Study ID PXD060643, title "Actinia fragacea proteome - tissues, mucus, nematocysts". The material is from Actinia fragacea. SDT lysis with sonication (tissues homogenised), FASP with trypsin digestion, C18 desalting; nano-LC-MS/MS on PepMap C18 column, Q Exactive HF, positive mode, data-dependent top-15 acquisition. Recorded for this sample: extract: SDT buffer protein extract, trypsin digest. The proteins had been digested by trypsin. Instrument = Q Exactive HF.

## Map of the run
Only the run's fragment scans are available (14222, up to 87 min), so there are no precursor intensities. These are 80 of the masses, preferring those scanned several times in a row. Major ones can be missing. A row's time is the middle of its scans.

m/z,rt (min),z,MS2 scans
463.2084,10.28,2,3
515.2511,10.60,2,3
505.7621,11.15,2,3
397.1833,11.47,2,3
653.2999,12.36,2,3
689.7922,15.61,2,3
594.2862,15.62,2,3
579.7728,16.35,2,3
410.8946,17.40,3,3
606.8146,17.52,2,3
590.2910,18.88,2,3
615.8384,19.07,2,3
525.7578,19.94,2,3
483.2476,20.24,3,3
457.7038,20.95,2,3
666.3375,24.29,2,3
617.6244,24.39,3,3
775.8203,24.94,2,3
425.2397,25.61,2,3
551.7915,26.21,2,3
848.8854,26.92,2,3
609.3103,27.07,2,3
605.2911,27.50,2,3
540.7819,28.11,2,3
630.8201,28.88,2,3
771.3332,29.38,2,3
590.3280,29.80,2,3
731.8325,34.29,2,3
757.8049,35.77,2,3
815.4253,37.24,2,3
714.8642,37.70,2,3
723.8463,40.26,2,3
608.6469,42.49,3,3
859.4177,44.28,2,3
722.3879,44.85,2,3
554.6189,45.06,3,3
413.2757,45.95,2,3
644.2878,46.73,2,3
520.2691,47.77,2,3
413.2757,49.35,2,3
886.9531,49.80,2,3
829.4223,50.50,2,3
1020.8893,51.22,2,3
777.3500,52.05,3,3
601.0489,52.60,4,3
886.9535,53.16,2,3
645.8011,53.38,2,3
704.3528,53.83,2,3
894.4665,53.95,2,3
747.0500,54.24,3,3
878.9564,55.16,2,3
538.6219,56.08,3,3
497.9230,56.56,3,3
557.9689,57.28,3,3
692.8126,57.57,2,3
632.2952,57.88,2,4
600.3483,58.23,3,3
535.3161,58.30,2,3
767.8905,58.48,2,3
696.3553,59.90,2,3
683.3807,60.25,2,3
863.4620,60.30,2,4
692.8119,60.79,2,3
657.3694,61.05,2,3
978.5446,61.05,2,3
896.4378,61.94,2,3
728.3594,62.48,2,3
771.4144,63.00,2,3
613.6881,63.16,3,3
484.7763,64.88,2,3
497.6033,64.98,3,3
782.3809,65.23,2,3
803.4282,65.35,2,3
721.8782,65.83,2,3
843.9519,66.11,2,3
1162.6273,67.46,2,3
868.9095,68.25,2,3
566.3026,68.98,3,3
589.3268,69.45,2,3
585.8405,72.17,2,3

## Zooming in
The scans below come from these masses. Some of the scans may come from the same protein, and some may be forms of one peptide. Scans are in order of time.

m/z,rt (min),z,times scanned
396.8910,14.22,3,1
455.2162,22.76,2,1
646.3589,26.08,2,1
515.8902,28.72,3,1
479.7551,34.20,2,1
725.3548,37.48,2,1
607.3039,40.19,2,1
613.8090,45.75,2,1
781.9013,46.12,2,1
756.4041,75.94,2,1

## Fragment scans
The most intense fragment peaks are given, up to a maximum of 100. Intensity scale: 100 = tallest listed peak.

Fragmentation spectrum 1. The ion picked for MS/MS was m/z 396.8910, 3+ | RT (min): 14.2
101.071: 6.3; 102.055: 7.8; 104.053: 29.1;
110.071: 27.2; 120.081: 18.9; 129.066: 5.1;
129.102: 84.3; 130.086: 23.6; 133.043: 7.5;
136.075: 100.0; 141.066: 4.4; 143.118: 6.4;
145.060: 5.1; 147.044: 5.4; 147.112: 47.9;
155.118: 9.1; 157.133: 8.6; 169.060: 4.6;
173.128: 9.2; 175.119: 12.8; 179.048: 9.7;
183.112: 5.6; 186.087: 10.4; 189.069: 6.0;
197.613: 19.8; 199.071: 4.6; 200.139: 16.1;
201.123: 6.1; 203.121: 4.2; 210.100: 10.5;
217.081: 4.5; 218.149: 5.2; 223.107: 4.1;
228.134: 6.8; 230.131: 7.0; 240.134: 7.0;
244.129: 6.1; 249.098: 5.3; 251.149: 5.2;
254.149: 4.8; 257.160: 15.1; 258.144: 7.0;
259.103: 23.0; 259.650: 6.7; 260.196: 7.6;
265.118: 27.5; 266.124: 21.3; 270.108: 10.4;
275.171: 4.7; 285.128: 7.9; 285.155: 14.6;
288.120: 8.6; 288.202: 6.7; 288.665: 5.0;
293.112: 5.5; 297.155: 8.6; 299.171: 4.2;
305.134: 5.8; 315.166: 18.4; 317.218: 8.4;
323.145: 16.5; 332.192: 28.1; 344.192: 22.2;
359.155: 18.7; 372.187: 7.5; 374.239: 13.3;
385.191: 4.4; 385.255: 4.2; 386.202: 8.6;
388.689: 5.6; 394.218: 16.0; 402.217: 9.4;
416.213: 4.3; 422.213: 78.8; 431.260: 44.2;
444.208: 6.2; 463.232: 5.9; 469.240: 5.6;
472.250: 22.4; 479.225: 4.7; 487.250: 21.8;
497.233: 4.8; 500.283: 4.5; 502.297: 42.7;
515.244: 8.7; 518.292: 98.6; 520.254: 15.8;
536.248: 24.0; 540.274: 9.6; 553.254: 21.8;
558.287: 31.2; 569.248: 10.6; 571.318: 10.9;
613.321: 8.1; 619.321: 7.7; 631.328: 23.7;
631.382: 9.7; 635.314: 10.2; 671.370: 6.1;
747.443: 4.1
Best candidate: AKDTAALSGGGIK
Confidence: secure, 99%
Peak identities: {"518.292": "y6", "129.102": "y1-H2O", "147.112": "y1", "431.260": "y5", "558.287": "b6", "130.086": "y1-NH3", "259.103": "SGGG internal", "487.250": "b5", "359.155": "DTAA internal", "315.166": "b3", "200.139": "b2", "285.155": "GGGI internal", "374.239": "y4", "270.108": "DTA-H2O internal", "631.382": "y7", "540.274": "b6-H2O", "297.155": "b3-H2O", "288.120": "DTA internal", "317.218": "y3", "260.196": "y2", "240.134": "LSG-H2O internal", "258.144": "LSG internal", "228.134": "GGI internal", "259.650": "y6²⁺", "671.370": "b7", "244.129": "b5²⁺", "183.112": "b2-NH3", "469.240": "b5-H2O", "500.283": "y6-H2O", "416.213": "b4"}

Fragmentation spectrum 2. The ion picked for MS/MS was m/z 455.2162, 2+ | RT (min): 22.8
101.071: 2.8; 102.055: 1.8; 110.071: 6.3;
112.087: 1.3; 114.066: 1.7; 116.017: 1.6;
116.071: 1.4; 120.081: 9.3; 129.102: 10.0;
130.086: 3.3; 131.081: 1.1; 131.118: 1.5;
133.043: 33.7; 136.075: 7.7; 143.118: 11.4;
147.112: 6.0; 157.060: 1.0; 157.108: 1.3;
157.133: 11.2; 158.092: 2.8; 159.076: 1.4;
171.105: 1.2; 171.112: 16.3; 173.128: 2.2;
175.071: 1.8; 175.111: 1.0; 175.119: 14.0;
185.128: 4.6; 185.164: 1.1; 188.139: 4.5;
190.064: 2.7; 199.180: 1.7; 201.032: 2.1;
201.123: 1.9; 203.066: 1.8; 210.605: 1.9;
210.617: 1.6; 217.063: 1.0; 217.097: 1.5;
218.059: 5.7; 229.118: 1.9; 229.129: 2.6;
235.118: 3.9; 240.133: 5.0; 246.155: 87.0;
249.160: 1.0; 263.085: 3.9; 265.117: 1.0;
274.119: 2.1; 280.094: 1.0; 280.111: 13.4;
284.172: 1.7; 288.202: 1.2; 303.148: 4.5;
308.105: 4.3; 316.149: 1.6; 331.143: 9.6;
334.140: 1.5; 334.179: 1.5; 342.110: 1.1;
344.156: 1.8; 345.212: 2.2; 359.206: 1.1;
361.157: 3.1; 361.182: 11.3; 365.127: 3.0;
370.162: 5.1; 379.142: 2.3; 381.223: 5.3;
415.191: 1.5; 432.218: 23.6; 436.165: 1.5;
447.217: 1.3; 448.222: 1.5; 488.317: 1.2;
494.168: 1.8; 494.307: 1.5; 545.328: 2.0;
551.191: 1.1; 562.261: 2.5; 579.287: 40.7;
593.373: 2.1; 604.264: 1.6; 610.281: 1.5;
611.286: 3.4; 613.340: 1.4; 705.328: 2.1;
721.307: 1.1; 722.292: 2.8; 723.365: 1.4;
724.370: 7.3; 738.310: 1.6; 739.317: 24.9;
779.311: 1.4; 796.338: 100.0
Best candidate: IGC[Carbamidomethyl]FADAR
Confidence: secure, 99%
Peak identities: {"796.338": "y7", "246.155": "y2", "579.287": "y5", "133.043": "immonium C(cam)", "739.317": "y6", "432.218": "y4", "171.112": "b2", "175.119": "y1", "280.111": "C[Carbamidomethyl]F-CO internal", "143.118": "a2", "361.182": "y3", "331.143": "b3", "120.081": "immonium F", "218.059": "GC[Carbamidomethyl] internal", "370.162": "y6²⁺", "303.148": "a3", "308.105": "C[Carbamidomethyl]F internal", "361.157": "y6-H2O²⁺", "365.127": "GC[Carbamidomethyl]F internal", "722.292": "y6-NH3", "158.092": "y1-NH3", "190.064": "GC[Carbamidomethyl]-CO internal", "229.129": "y2-NH3", "562.261": "y5-NH3", "379.142": "C[Carbamidomethyl]FA internal", "344.156": "y3-NH3", "494.168": "C[Carbamidomethyl]FAD internal", "415.191": "y4-NH3", "334.140": "FAD internal", "436.165": "GC[Carbamidomethyl]FA internal", "779.311": "y7-NH3", "157.108": "y1-H2O", "112.087": "immonium R-NH3", "721.307": "y6-H2O"}

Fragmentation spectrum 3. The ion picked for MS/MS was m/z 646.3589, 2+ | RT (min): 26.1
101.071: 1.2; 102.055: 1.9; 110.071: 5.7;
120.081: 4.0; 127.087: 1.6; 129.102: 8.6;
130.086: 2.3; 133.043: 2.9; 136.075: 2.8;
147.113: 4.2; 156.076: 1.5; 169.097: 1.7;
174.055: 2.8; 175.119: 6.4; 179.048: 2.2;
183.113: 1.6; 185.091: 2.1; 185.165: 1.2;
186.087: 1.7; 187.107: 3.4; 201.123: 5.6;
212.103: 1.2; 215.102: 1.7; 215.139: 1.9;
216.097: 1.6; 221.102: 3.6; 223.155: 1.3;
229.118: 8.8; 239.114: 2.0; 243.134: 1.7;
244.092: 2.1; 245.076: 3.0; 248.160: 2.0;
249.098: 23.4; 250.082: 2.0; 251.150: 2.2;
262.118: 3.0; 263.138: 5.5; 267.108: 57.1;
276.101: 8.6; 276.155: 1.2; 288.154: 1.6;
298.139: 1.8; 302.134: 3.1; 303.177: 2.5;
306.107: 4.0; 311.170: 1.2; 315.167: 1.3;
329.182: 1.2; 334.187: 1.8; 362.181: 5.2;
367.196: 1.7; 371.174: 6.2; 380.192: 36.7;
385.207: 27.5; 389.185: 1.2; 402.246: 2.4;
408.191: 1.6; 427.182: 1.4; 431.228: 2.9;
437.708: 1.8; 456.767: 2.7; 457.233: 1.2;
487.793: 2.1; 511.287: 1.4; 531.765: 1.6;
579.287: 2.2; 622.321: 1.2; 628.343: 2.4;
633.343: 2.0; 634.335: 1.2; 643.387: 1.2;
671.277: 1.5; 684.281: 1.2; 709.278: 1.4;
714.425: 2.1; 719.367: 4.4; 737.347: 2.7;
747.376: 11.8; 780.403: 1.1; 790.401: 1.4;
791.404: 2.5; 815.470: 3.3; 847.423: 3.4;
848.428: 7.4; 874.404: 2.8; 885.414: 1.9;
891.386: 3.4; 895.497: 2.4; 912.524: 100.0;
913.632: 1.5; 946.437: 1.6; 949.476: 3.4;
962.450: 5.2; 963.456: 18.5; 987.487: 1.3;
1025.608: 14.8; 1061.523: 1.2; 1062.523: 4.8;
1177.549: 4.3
Best candidate: EHIPTAQLVQR
Confidence: secure, 99%
Peak identities: {"912.524": "y8", "267.108": "b2", "380.192": "b3", "249.098": "b2-H2O", "1025.608": "y9", "175.119": "y1", "110.071": "immonium H", "362.181": "b3-H2O", "815.470": "y7", "456.767": "y8²⁺", "303.177": "y2", "402.246": "y3", "895.497": "y8-NH3", "251.150": "HI internal", "714.425": "y6", "239.114": "a2", "102.055": "a1", "511.287": "PTAQL internal", "223.155": "HI-CO internal", "101.071": "immonium Q", "643.387": "y5"}

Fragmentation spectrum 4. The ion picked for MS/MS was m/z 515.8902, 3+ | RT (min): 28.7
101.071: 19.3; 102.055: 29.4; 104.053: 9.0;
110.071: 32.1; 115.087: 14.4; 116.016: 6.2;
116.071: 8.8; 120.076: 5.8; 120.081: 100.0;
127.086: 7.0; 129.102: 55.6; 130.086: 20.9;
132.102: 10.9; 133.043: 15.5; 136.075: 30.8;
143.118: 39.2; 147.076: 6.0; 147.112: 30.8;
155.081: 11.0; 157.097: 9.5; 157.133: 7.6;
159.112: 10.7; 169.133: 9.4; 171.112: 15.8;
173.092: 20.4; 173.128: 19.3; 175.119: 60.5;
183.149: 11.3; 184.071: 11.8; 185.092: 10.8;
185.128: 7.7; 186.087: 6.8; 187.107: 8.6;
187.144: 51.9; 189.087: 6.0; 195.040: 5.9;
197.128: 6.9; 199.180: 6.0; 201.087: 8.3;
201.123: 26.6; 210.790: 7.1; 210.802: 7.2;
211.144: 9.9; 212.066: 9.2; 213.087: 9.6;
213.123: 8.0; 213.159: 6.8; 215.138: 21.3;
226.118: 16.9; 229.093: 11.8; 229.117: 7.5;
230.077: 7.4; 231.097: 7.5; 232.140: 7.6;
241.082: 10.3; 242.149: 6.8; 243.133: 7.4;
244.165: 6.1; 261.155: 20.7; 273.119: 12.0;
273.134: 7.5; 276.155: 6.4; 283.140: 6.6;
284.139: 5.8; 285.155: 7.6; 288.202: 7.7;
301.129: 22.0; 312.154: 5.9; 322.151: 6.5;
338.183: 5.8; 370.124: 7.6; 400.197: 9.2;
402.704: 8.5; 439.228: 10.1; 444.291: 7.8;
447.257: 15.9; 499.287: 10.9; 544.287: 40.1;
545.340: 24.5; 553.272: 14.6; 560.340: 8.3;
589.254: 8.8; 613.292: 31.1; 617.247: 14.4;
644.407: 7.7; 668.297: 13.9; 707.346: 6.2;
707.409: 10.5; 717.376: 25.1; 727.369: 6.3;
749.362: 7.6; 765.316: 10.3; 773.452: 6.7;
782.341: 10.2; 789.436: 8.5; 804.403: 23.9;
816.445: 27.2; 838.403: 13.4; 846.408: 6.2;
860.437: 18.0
Best candidate: YHVGC[Carbamidomethyl]FNDNTYR
Confidence: secure, 99%
Peak identities: {"120.081": "immonium F", "175.119": "y1", "110.071": "immonium H", "136.075": "immonium Y", "301.129": "b2", "133.043": "immonium C(cam)", "553.272": "y4", "617.247": "b5", "668.297": "y5", "765.316": "y6-NH3", "782.341": "y6", "439.228": "y3", "400.197": "b3", "589.254": "a5", "273.134": "a2", "338.183": "y2"}

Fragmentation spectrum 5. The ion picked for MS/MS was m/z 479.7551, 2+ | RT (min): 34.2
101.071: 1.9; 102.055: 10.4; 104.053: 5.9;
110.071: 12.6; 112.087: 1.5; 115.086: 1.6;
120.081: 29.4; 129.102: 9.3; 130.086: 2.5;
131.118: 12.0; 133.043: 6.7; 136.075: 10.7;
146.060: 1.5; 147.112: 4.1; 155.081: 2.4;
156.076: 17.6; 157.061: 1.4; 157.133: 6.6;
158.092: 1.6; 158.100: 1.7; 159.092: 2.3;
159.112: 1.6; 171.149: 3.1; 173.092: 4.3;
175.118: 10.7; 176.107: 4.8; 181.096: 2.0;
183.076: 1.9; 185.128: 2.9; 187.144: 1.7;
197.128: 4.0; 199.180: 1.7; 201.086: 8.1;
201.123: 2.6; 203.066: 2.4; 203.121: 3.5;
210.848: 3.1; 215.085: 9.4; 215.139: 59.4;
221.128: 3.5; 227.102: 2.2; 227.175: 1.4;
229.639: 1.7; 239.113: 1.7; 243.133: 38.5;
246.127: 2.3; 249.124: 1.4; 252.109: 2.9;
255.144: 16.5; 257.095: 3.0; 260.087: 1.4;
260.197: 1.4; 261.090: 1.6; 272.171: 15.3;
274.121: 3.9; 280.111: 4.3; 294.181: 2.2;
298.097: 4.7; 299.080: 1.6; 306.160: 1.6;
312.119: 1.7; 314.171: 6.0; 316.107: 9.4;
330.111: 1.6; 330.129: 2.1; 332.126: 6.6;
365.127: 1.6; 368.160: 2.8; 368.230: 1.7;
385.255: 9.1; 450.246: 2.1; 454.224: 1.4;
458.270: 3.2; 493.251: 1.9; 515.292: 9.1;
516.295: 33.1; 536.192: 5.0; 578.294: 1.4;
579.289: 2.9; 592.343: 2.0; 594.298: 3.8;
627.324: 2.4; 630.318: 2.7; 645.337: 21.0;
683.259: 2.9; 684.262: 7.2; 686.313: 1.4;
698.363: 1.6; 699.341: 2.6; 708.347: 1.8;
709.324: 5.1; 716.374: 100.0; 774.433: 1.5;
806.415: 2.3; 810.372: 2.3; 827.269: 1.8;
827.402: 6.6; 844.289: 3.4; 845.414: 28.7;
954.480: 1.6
Best candidate: LEAEMLPR
Confidence: secure, 99%
Peak identities: {"716.374": "y6", "215.139": "a2", "243.133": "b2", "516.295": "y4", "845.414": "y7", "645.337": "y5", "255.144": "y2-NH3", "272.171": "y2", "175.118": "y1", "102.055": "immonium E", "385.255": "y3", "201.086": "EA internal", "332.126": "AEM internal", "827.402": "y7-H2O", "314.171": "b3", "104.053": "immonium M", "173.092": "EA-CO internal", "699.341": "y6-NH3", "627.324": "y5-H2O", "330.129": "EAE internal", "183.076": "EA-H2O internal", "368.230": "y3-NH3", "312.119": "EAE-H2O internal", "261.090": "EM internal", "158.092": "y1-NH3", "698.363": "y6-H2O", "112.087": "immonium R-NH3"}

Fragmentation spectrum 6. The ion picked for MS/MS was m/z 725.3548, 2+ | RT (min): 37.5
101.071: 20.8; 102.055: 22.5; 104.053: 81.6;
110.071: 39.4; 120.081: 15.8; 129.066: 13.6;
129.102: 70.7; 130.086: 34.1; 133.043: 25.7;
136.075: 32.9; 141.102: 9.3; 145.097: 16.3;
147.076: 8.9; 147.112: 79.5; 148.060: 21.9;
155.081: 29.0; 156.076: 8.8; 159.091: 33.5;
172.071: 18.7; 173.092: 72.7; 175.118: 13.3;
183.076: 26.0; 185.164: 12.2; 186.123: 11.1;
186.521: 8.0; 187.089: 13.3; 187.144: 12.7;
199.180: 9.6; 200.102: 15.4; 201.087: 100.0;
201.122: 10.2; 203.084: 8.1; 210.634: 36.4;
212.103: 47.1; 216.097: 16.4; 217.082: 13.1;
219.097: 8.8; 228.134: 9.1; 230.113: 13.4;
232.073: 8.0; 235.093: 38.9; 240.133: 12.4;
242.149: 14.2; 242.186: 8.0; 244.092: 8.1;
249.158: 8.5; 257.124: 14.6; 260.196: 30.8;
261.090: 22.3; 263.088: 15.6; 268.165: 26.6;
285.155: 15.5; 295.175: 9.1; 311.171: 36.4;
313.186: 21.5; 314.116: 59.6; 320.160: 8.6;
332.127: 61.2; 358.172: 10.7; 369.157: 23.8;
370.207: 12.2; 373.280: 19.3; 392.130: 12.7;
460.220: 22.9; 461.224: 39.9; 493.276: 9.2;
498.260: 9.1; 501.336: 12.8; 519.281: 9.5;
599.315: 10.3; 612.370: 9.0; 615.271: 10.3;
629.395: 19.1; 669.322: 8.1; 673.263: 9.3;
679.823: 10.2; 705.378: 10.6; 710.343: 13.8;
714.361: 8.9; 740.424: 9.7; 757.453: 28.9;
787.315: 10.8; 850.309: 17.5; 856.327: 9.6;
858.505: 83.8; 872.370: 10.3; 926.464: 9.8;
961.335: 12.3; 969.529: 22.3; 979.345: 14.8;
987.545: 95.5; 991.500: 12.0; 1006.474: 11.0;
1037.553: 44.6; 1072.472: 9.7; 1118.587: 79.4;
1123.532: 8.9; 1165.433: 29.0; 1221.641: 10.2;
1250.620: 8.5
Best candidate: EAMMETQQQLIK
Confidence: secure, 99%
Peak identities: {"201.087": "b2", "987.545": "y8", "858.505": "y7", "104.053": "immonium M", "147.112": "y1", "1118.587": "y9", "173.092": "a2", "129.102": "y1-H2O", "332.127": "b3", "314.116": "b3-H2O", "212.103": "TQ-H2O internal", "235.093": "MM-CO internal", "130.086": "y1-NH3", "260.196": "y2", "757.453": "y6", "183.076": "b2-H2O", "102.055": "a1", "261.090": "ME internal", "969.529": "y8-H2O", "101.071": "immonium Q", "373.280": "y3", "629.395": "y5", "263.088": "MM internal", "257.124": "QQ internal", "242.149": "QL internal", "230.113": "TQ internal", "501.336": "y4", "392.130": "MME internal", "370.207": "QQL internal", "358.172": "TQQ internal", "740.424": "y6-NH3", "612.370": "y5-NH3", "203.084": "AM internal", "242.186": "y2-H2O"}

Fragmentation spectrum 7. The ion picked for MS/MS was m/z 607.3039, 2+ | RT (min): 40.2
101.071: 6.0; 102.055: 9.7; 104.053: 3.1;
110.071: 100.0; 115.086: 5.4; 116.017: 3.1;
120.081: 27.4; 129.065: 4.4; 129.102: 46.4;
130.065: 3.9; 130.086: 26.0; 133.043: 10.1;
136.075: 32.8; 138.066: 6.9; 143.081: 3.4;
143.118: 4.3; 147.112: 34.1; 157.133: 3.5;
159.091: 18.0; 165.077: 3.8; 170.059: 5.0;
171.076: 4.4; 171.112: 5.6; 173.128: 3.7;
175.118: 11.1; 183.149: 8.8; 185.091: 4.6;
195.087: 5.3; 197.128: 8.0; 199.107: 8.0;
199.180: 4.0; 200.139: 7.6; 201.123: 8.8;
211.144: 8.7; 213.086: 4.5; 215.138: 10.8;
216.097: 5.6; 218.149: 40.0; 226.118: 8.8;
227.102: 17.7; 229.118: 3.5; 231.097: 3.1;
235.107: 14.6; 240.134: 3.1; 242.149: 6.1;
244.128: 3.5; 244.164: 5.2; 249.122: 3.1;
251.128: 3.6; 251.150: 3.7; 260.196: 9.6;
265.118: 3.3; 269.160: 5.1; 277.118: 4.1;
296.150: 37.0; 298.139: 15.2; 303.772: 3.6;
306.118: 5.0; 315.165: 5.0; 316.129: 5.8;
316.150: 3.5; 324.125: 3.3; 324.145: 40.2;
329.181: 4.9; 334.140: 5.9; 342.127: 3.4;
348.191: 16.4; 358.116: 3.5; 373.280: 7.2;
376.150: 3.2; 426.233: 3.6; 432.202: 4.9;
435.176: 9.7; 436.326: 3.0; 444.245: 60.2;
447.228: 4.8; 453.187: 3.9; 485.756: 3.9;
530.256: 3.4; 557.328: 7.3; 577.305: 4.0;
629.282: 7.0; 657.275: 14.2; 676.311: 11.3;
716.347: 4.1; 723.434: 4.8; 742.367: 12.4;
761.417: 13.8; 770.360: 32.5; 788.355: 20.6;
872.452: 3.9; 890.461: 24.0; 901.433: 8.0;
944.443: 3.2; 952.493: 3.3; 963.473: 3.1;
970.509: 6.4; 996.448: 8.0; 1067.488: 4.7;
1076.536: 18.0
Best candidate: HWEGFLPEAK
Confidence: secure, 99%
Peak identities: {"110.071": "immonium H", "444.245": "y4", "129.102": "y1-H2O", "324.145": "b2", "218.149": "y2", "296.150": "a2", "147.112": "y1", "770.360": "b6", "120.081": "immonium F", "130.086": "y1-NH3", "890.461": "y8", "159.091": "immonium W", "1076.536": "y9", "227.102": "PE internal", "298.139": "PEA internal", "657.275": "b5", "761.417": "y7", "742.367": "a6", "435.176": "b3-H2O", "102.055": "immonium E", "183.149": "LP-CO internal", "201.123": "y2-NH3", "211.144": "LP internal", "996.448": "b8", "199.107": "PE-CO internal", "200.139": "y2-H2O", "557.328": "y5", "629.282": "a5", "334.140": "EGF internal", "316.129": "WE internal", "329.181": "y3-H2O", "1067.488": "b9", "453.187": "b3", "872.452": "y8-H2O", "426.233": "y4-H2O", "530.256": "y9-NH3²⁺"}

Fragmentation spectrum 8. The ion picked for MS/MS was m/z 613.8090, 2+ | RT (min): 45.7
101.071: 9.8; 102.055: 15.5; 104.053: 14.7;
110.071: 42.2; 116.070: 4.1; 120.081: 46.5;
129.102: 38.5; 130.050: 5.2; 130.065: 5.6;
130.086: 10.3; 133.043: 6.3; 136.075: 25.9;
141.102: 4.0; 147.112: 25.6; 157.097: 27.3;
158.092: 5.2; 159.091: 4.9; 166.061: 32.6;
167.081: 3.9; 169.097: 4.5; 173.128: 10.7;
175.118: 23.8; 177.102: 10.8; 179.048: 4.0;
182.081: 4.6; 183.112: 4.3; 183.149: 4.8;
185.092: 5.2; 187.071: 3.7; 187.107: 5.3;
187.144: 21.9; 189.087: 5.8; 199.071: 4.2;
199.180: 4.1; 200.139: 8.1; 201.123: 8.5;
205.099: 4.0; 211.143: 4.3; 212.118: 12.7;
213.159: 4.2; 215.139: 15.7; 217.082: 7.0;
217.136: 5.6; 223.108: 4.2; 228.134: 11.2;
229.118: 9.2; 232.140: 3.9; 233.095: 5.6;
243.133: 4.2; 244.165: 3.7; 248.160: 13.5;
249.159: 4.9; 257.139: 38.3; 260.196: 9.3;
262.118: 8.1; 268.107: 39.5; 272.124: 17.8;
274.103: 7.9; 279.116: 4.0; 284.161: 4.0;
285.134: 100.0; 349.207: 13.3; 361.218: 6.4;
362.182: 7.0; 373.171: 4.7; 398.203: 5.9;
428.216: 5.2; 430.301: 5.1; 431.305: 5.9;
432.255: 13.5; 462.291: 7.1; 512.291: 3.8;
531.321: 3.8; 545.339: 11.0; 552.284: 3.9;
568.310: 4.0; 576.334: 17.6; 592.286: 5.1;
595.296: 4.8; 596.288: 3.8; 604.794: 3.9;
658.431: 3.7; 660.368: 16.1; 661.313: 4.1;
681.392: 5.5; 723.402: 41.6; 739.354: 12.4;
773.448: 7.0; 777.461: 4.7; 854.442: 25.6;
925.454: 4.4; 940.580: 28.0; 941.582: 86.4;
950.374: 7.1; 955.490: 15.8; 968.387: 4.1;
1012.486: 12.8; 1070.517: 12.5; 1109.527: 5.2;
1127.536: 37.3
Best candidate: VGDTMFNLTTK
Confidence: secure, 99%
Peak identities: {"120.081": "immonium F", "723.402": "y6", "129.102": "a2", "1127.536": "y10", "157.097": "b2", "147.112": "y1", "854.442": "y7", "272.124": "b3", "576.334": "y5", "955.490": "y8", "104.053": "immonium M", "248.160": "y2", "349.207": "y3", "1070.517": "y9", "130.086": "y1-NH3", "274.103": "GDT internal", "462.291": "y4", "1109.527": "y10-H2O", "373.171": "b4"}

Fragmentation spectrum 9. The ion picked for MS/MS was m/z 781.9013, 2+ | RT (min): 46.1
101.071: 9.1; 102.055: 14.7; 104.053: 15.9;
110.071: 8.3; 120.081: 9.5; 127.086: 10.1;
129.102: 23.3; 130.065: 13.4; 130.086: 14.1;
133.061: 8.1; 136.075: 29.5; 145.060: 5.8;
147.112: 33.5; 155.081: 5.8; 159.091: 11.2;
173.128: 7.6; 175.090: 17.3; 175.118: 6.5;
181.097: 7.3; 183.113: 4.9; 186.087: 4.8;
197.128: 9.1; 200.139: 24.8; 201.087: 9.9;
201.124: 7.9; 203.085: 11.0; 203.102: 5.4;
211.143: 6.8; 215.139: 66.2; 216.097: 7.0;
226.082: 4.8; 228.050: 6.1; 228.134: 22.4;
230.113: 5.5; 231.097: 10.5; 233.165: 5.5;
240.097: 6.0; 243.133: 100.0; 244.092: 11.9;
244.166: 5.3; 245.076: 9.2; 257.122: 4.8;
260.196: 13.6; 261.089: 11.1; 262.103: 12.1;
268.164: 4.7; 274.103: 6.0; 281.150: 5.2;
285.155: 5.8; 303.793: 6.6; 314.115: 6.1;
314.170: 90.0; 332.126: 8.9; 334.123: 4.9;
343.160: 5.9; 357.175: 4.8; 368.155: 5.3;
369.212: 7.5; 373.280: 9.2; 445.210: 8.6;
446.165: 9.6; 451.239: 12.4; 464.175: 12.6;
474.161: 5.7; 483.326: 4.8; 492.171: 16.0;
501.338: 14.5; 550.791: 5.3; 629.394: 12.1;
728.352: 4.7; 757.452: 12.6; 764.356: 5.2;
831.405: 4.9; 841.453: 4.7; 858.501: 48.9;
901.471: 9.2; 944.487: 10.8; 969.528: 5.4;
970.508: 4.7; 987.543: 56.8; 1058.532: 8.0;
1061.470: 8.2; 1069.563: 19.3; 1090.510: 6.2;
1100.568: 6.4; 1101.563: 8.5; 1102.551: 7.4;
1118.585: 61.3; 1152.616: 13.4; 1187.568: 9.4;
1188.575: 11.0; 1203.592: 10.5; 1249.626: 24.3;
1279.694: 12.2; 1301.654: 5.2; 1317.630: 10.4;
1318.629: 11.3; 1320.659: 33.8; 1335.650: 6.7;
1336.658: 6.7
Against scan 6, the neutral mass is about 113.09 Da heavier. Shared peaks include that scan's y2, y3, y4, y5, y6, y7, y8 and y9. Shifted by that mass: that scan's b3 to 445.210 (b4 here).
Best candidate: LEAMMETQQQLIK
Confidence: secure, 99%
Peak identities: {"243.133": "b2", "314.170": "b3", "215.139": "a2", "1118.585": "y9", "987.543": "y8", "858.501": "y7", "1320.659": "y11", "147.112": "y1", "1249.626": "y10", "129.102": "y1-H2O", "175.090": "AM-CO internal", "104.053": "immonium M", "102.055": "immonium E", "501.338": "y4", "130.086": "y1-NH3", "260.196": "y2", "757.452": "y6", "629.394": "y5", "261.089": "ME internal", "203.085": "AM internal", "231.097": "ET internal", "201.087": "EA internal", "373.280": "y3", "101.071": "immonium Q", "332.126": "EAM internal", "445.210": "b4", "1101.563": "y9-NH3", "1100.568": "y9-H2O", "314.115": "EAM-H2O internal", "230.113": "TQ internal", "969.528": "y8-H2O", "203.102": "ET-CO internal", "550.791": "y9-H2O²⁺", "334.123": "AMM internal", "483.326": "y4-H2O", "257.122": "QQ internal", "970.508": "y8-NH3"}

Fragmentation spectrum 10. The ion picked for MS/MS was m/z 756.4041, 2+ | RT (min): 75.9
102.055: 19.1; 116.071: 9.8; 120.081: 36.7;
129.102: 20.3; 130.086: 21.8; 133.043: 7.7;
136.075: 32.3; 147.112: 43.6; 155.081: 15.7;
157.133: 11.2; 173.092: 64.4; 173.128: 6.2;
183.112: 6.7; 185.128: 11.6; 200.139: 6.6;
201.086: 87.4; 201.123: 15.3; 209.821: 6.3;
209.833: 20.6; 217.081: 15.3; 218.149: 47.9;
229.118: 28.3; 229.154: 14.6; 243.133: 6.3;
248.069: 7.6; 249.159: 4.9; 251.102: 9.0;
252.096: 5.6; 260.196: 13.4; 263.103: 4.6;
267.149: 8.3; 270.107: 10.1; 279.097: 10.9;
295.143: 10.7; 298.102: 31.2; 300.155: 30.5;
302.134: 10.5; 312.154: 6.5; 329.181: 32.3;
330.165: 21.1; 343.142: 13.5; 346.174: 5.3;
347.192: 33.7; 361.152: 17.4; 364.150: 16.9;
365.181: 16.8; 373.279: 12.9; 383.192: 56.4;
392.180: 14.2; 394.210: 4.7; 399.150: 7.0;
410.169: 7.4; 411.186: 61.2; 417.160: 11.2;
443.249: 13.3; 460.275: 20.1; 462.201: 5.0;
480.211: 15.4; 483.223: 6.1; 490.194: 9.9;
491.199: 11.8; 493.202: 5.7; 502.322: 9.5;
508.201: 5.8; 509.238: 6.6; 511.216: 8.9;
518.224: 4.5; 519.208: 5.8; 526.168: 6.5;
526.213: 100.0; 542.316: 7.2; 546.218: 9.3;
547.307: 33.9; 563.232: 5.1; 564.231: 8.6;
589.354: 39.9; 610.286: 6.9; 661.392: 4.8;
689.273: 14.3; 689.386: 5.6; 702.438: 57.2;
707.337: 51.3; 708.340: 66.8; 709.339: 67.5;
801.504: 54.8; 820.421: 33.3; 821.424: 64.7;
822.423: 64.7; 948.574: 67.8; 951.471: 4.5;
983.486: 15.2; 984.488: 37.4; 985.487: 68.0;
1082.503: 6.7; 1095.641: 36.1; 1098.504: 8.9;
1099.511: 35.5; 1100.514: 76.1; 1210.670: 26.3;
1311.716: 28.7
Best candidate: AETDFFVLSELLK
Confidence: secure, 99%
Peak identities: {"201.086": "b2", "948.574": "y8", "173.092": "a2", "702.438": "y6", "801.504": "y7", "147.112": "y1", "589.354": "y5", "120.081": "immonium F", "1095.641": "y9", "1311.716": "y11", "1210.670": "y10", "130.086": "y1-NH3", "330.165": "LSE internal", "129.102": "y1-H2O", "102.055": "immonium E", "364.150": "TDF internal", "260.196": "y2", "443.249": "LSEL internal", "373.279": "y3", "417.160": "b4", "302.134": "b3", "502.322": "y4", "546.218": "b5-H2O", "511.216": "TDFF internal", "564.231": "b5", "410.169": "DFF internal", "399.150": "b4-H2O", "509.238": "DFFV internal", "312.154": "LSE-H2O internal", "394.210": "FFV internal"}

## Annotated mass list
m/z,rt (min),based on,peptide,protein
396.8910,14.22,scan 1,AKDTAALSGGGIK,Sorting nexin-2 (A0A6P8IA27)
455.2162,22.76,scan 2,IGC[Carbamidomethyl]FADAR,Uncharacterized protein LOC116302554 (A0A6P8IME2)
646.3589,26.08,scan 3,EHIPTAQLVQR,Proteasome subunit alpha type (A0A6P8I685)
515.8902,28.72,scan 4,YHVGC[Carbamidomethyl]FNDNTYR,Uncharacterized protein LOC116302554 (A0A6P8IME2)
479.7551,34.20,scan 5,LEAEMLPR,Sorting nexin-2 (A0A6P8IA27)
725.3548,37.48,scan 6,EAMMETQQQLIK,Sorting nexin-2 (A0A6P8IA27)
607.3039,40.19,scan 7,HWEGFLPEAK,Sorting nexin-2 (A0A6P8IA27)
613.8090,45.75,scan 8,VGDTMFNLTTK,Sorting nexin-2 (A0A6P8IA27)
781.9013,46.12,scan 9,LEAMMETQQQLIK,Sorting nexin-2 (A0A6P8IA27)
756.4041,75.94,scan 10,AETDFFVLSELLK,Sorting nexin-2 (A0A6P8IA27)

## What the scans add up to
- Scans 1, 5, 6, 7, 8, 9 and 10: 7 peptides of Sorting nexin-2 (LOC116297462, A0A6P8IA27, Actinia tenebrosa). These scans cover residues 236-256, 262-272, 356-368 and 468-490 of its 493 residues.
- Scans 2 and 4: 2 peptides of Uncharacterized protein LOC116302554 (LOC116302554, A0A6P8IME2, Actinia tenebrosa). These scans cover residues 28-35 and 114-125 of its 645 residues.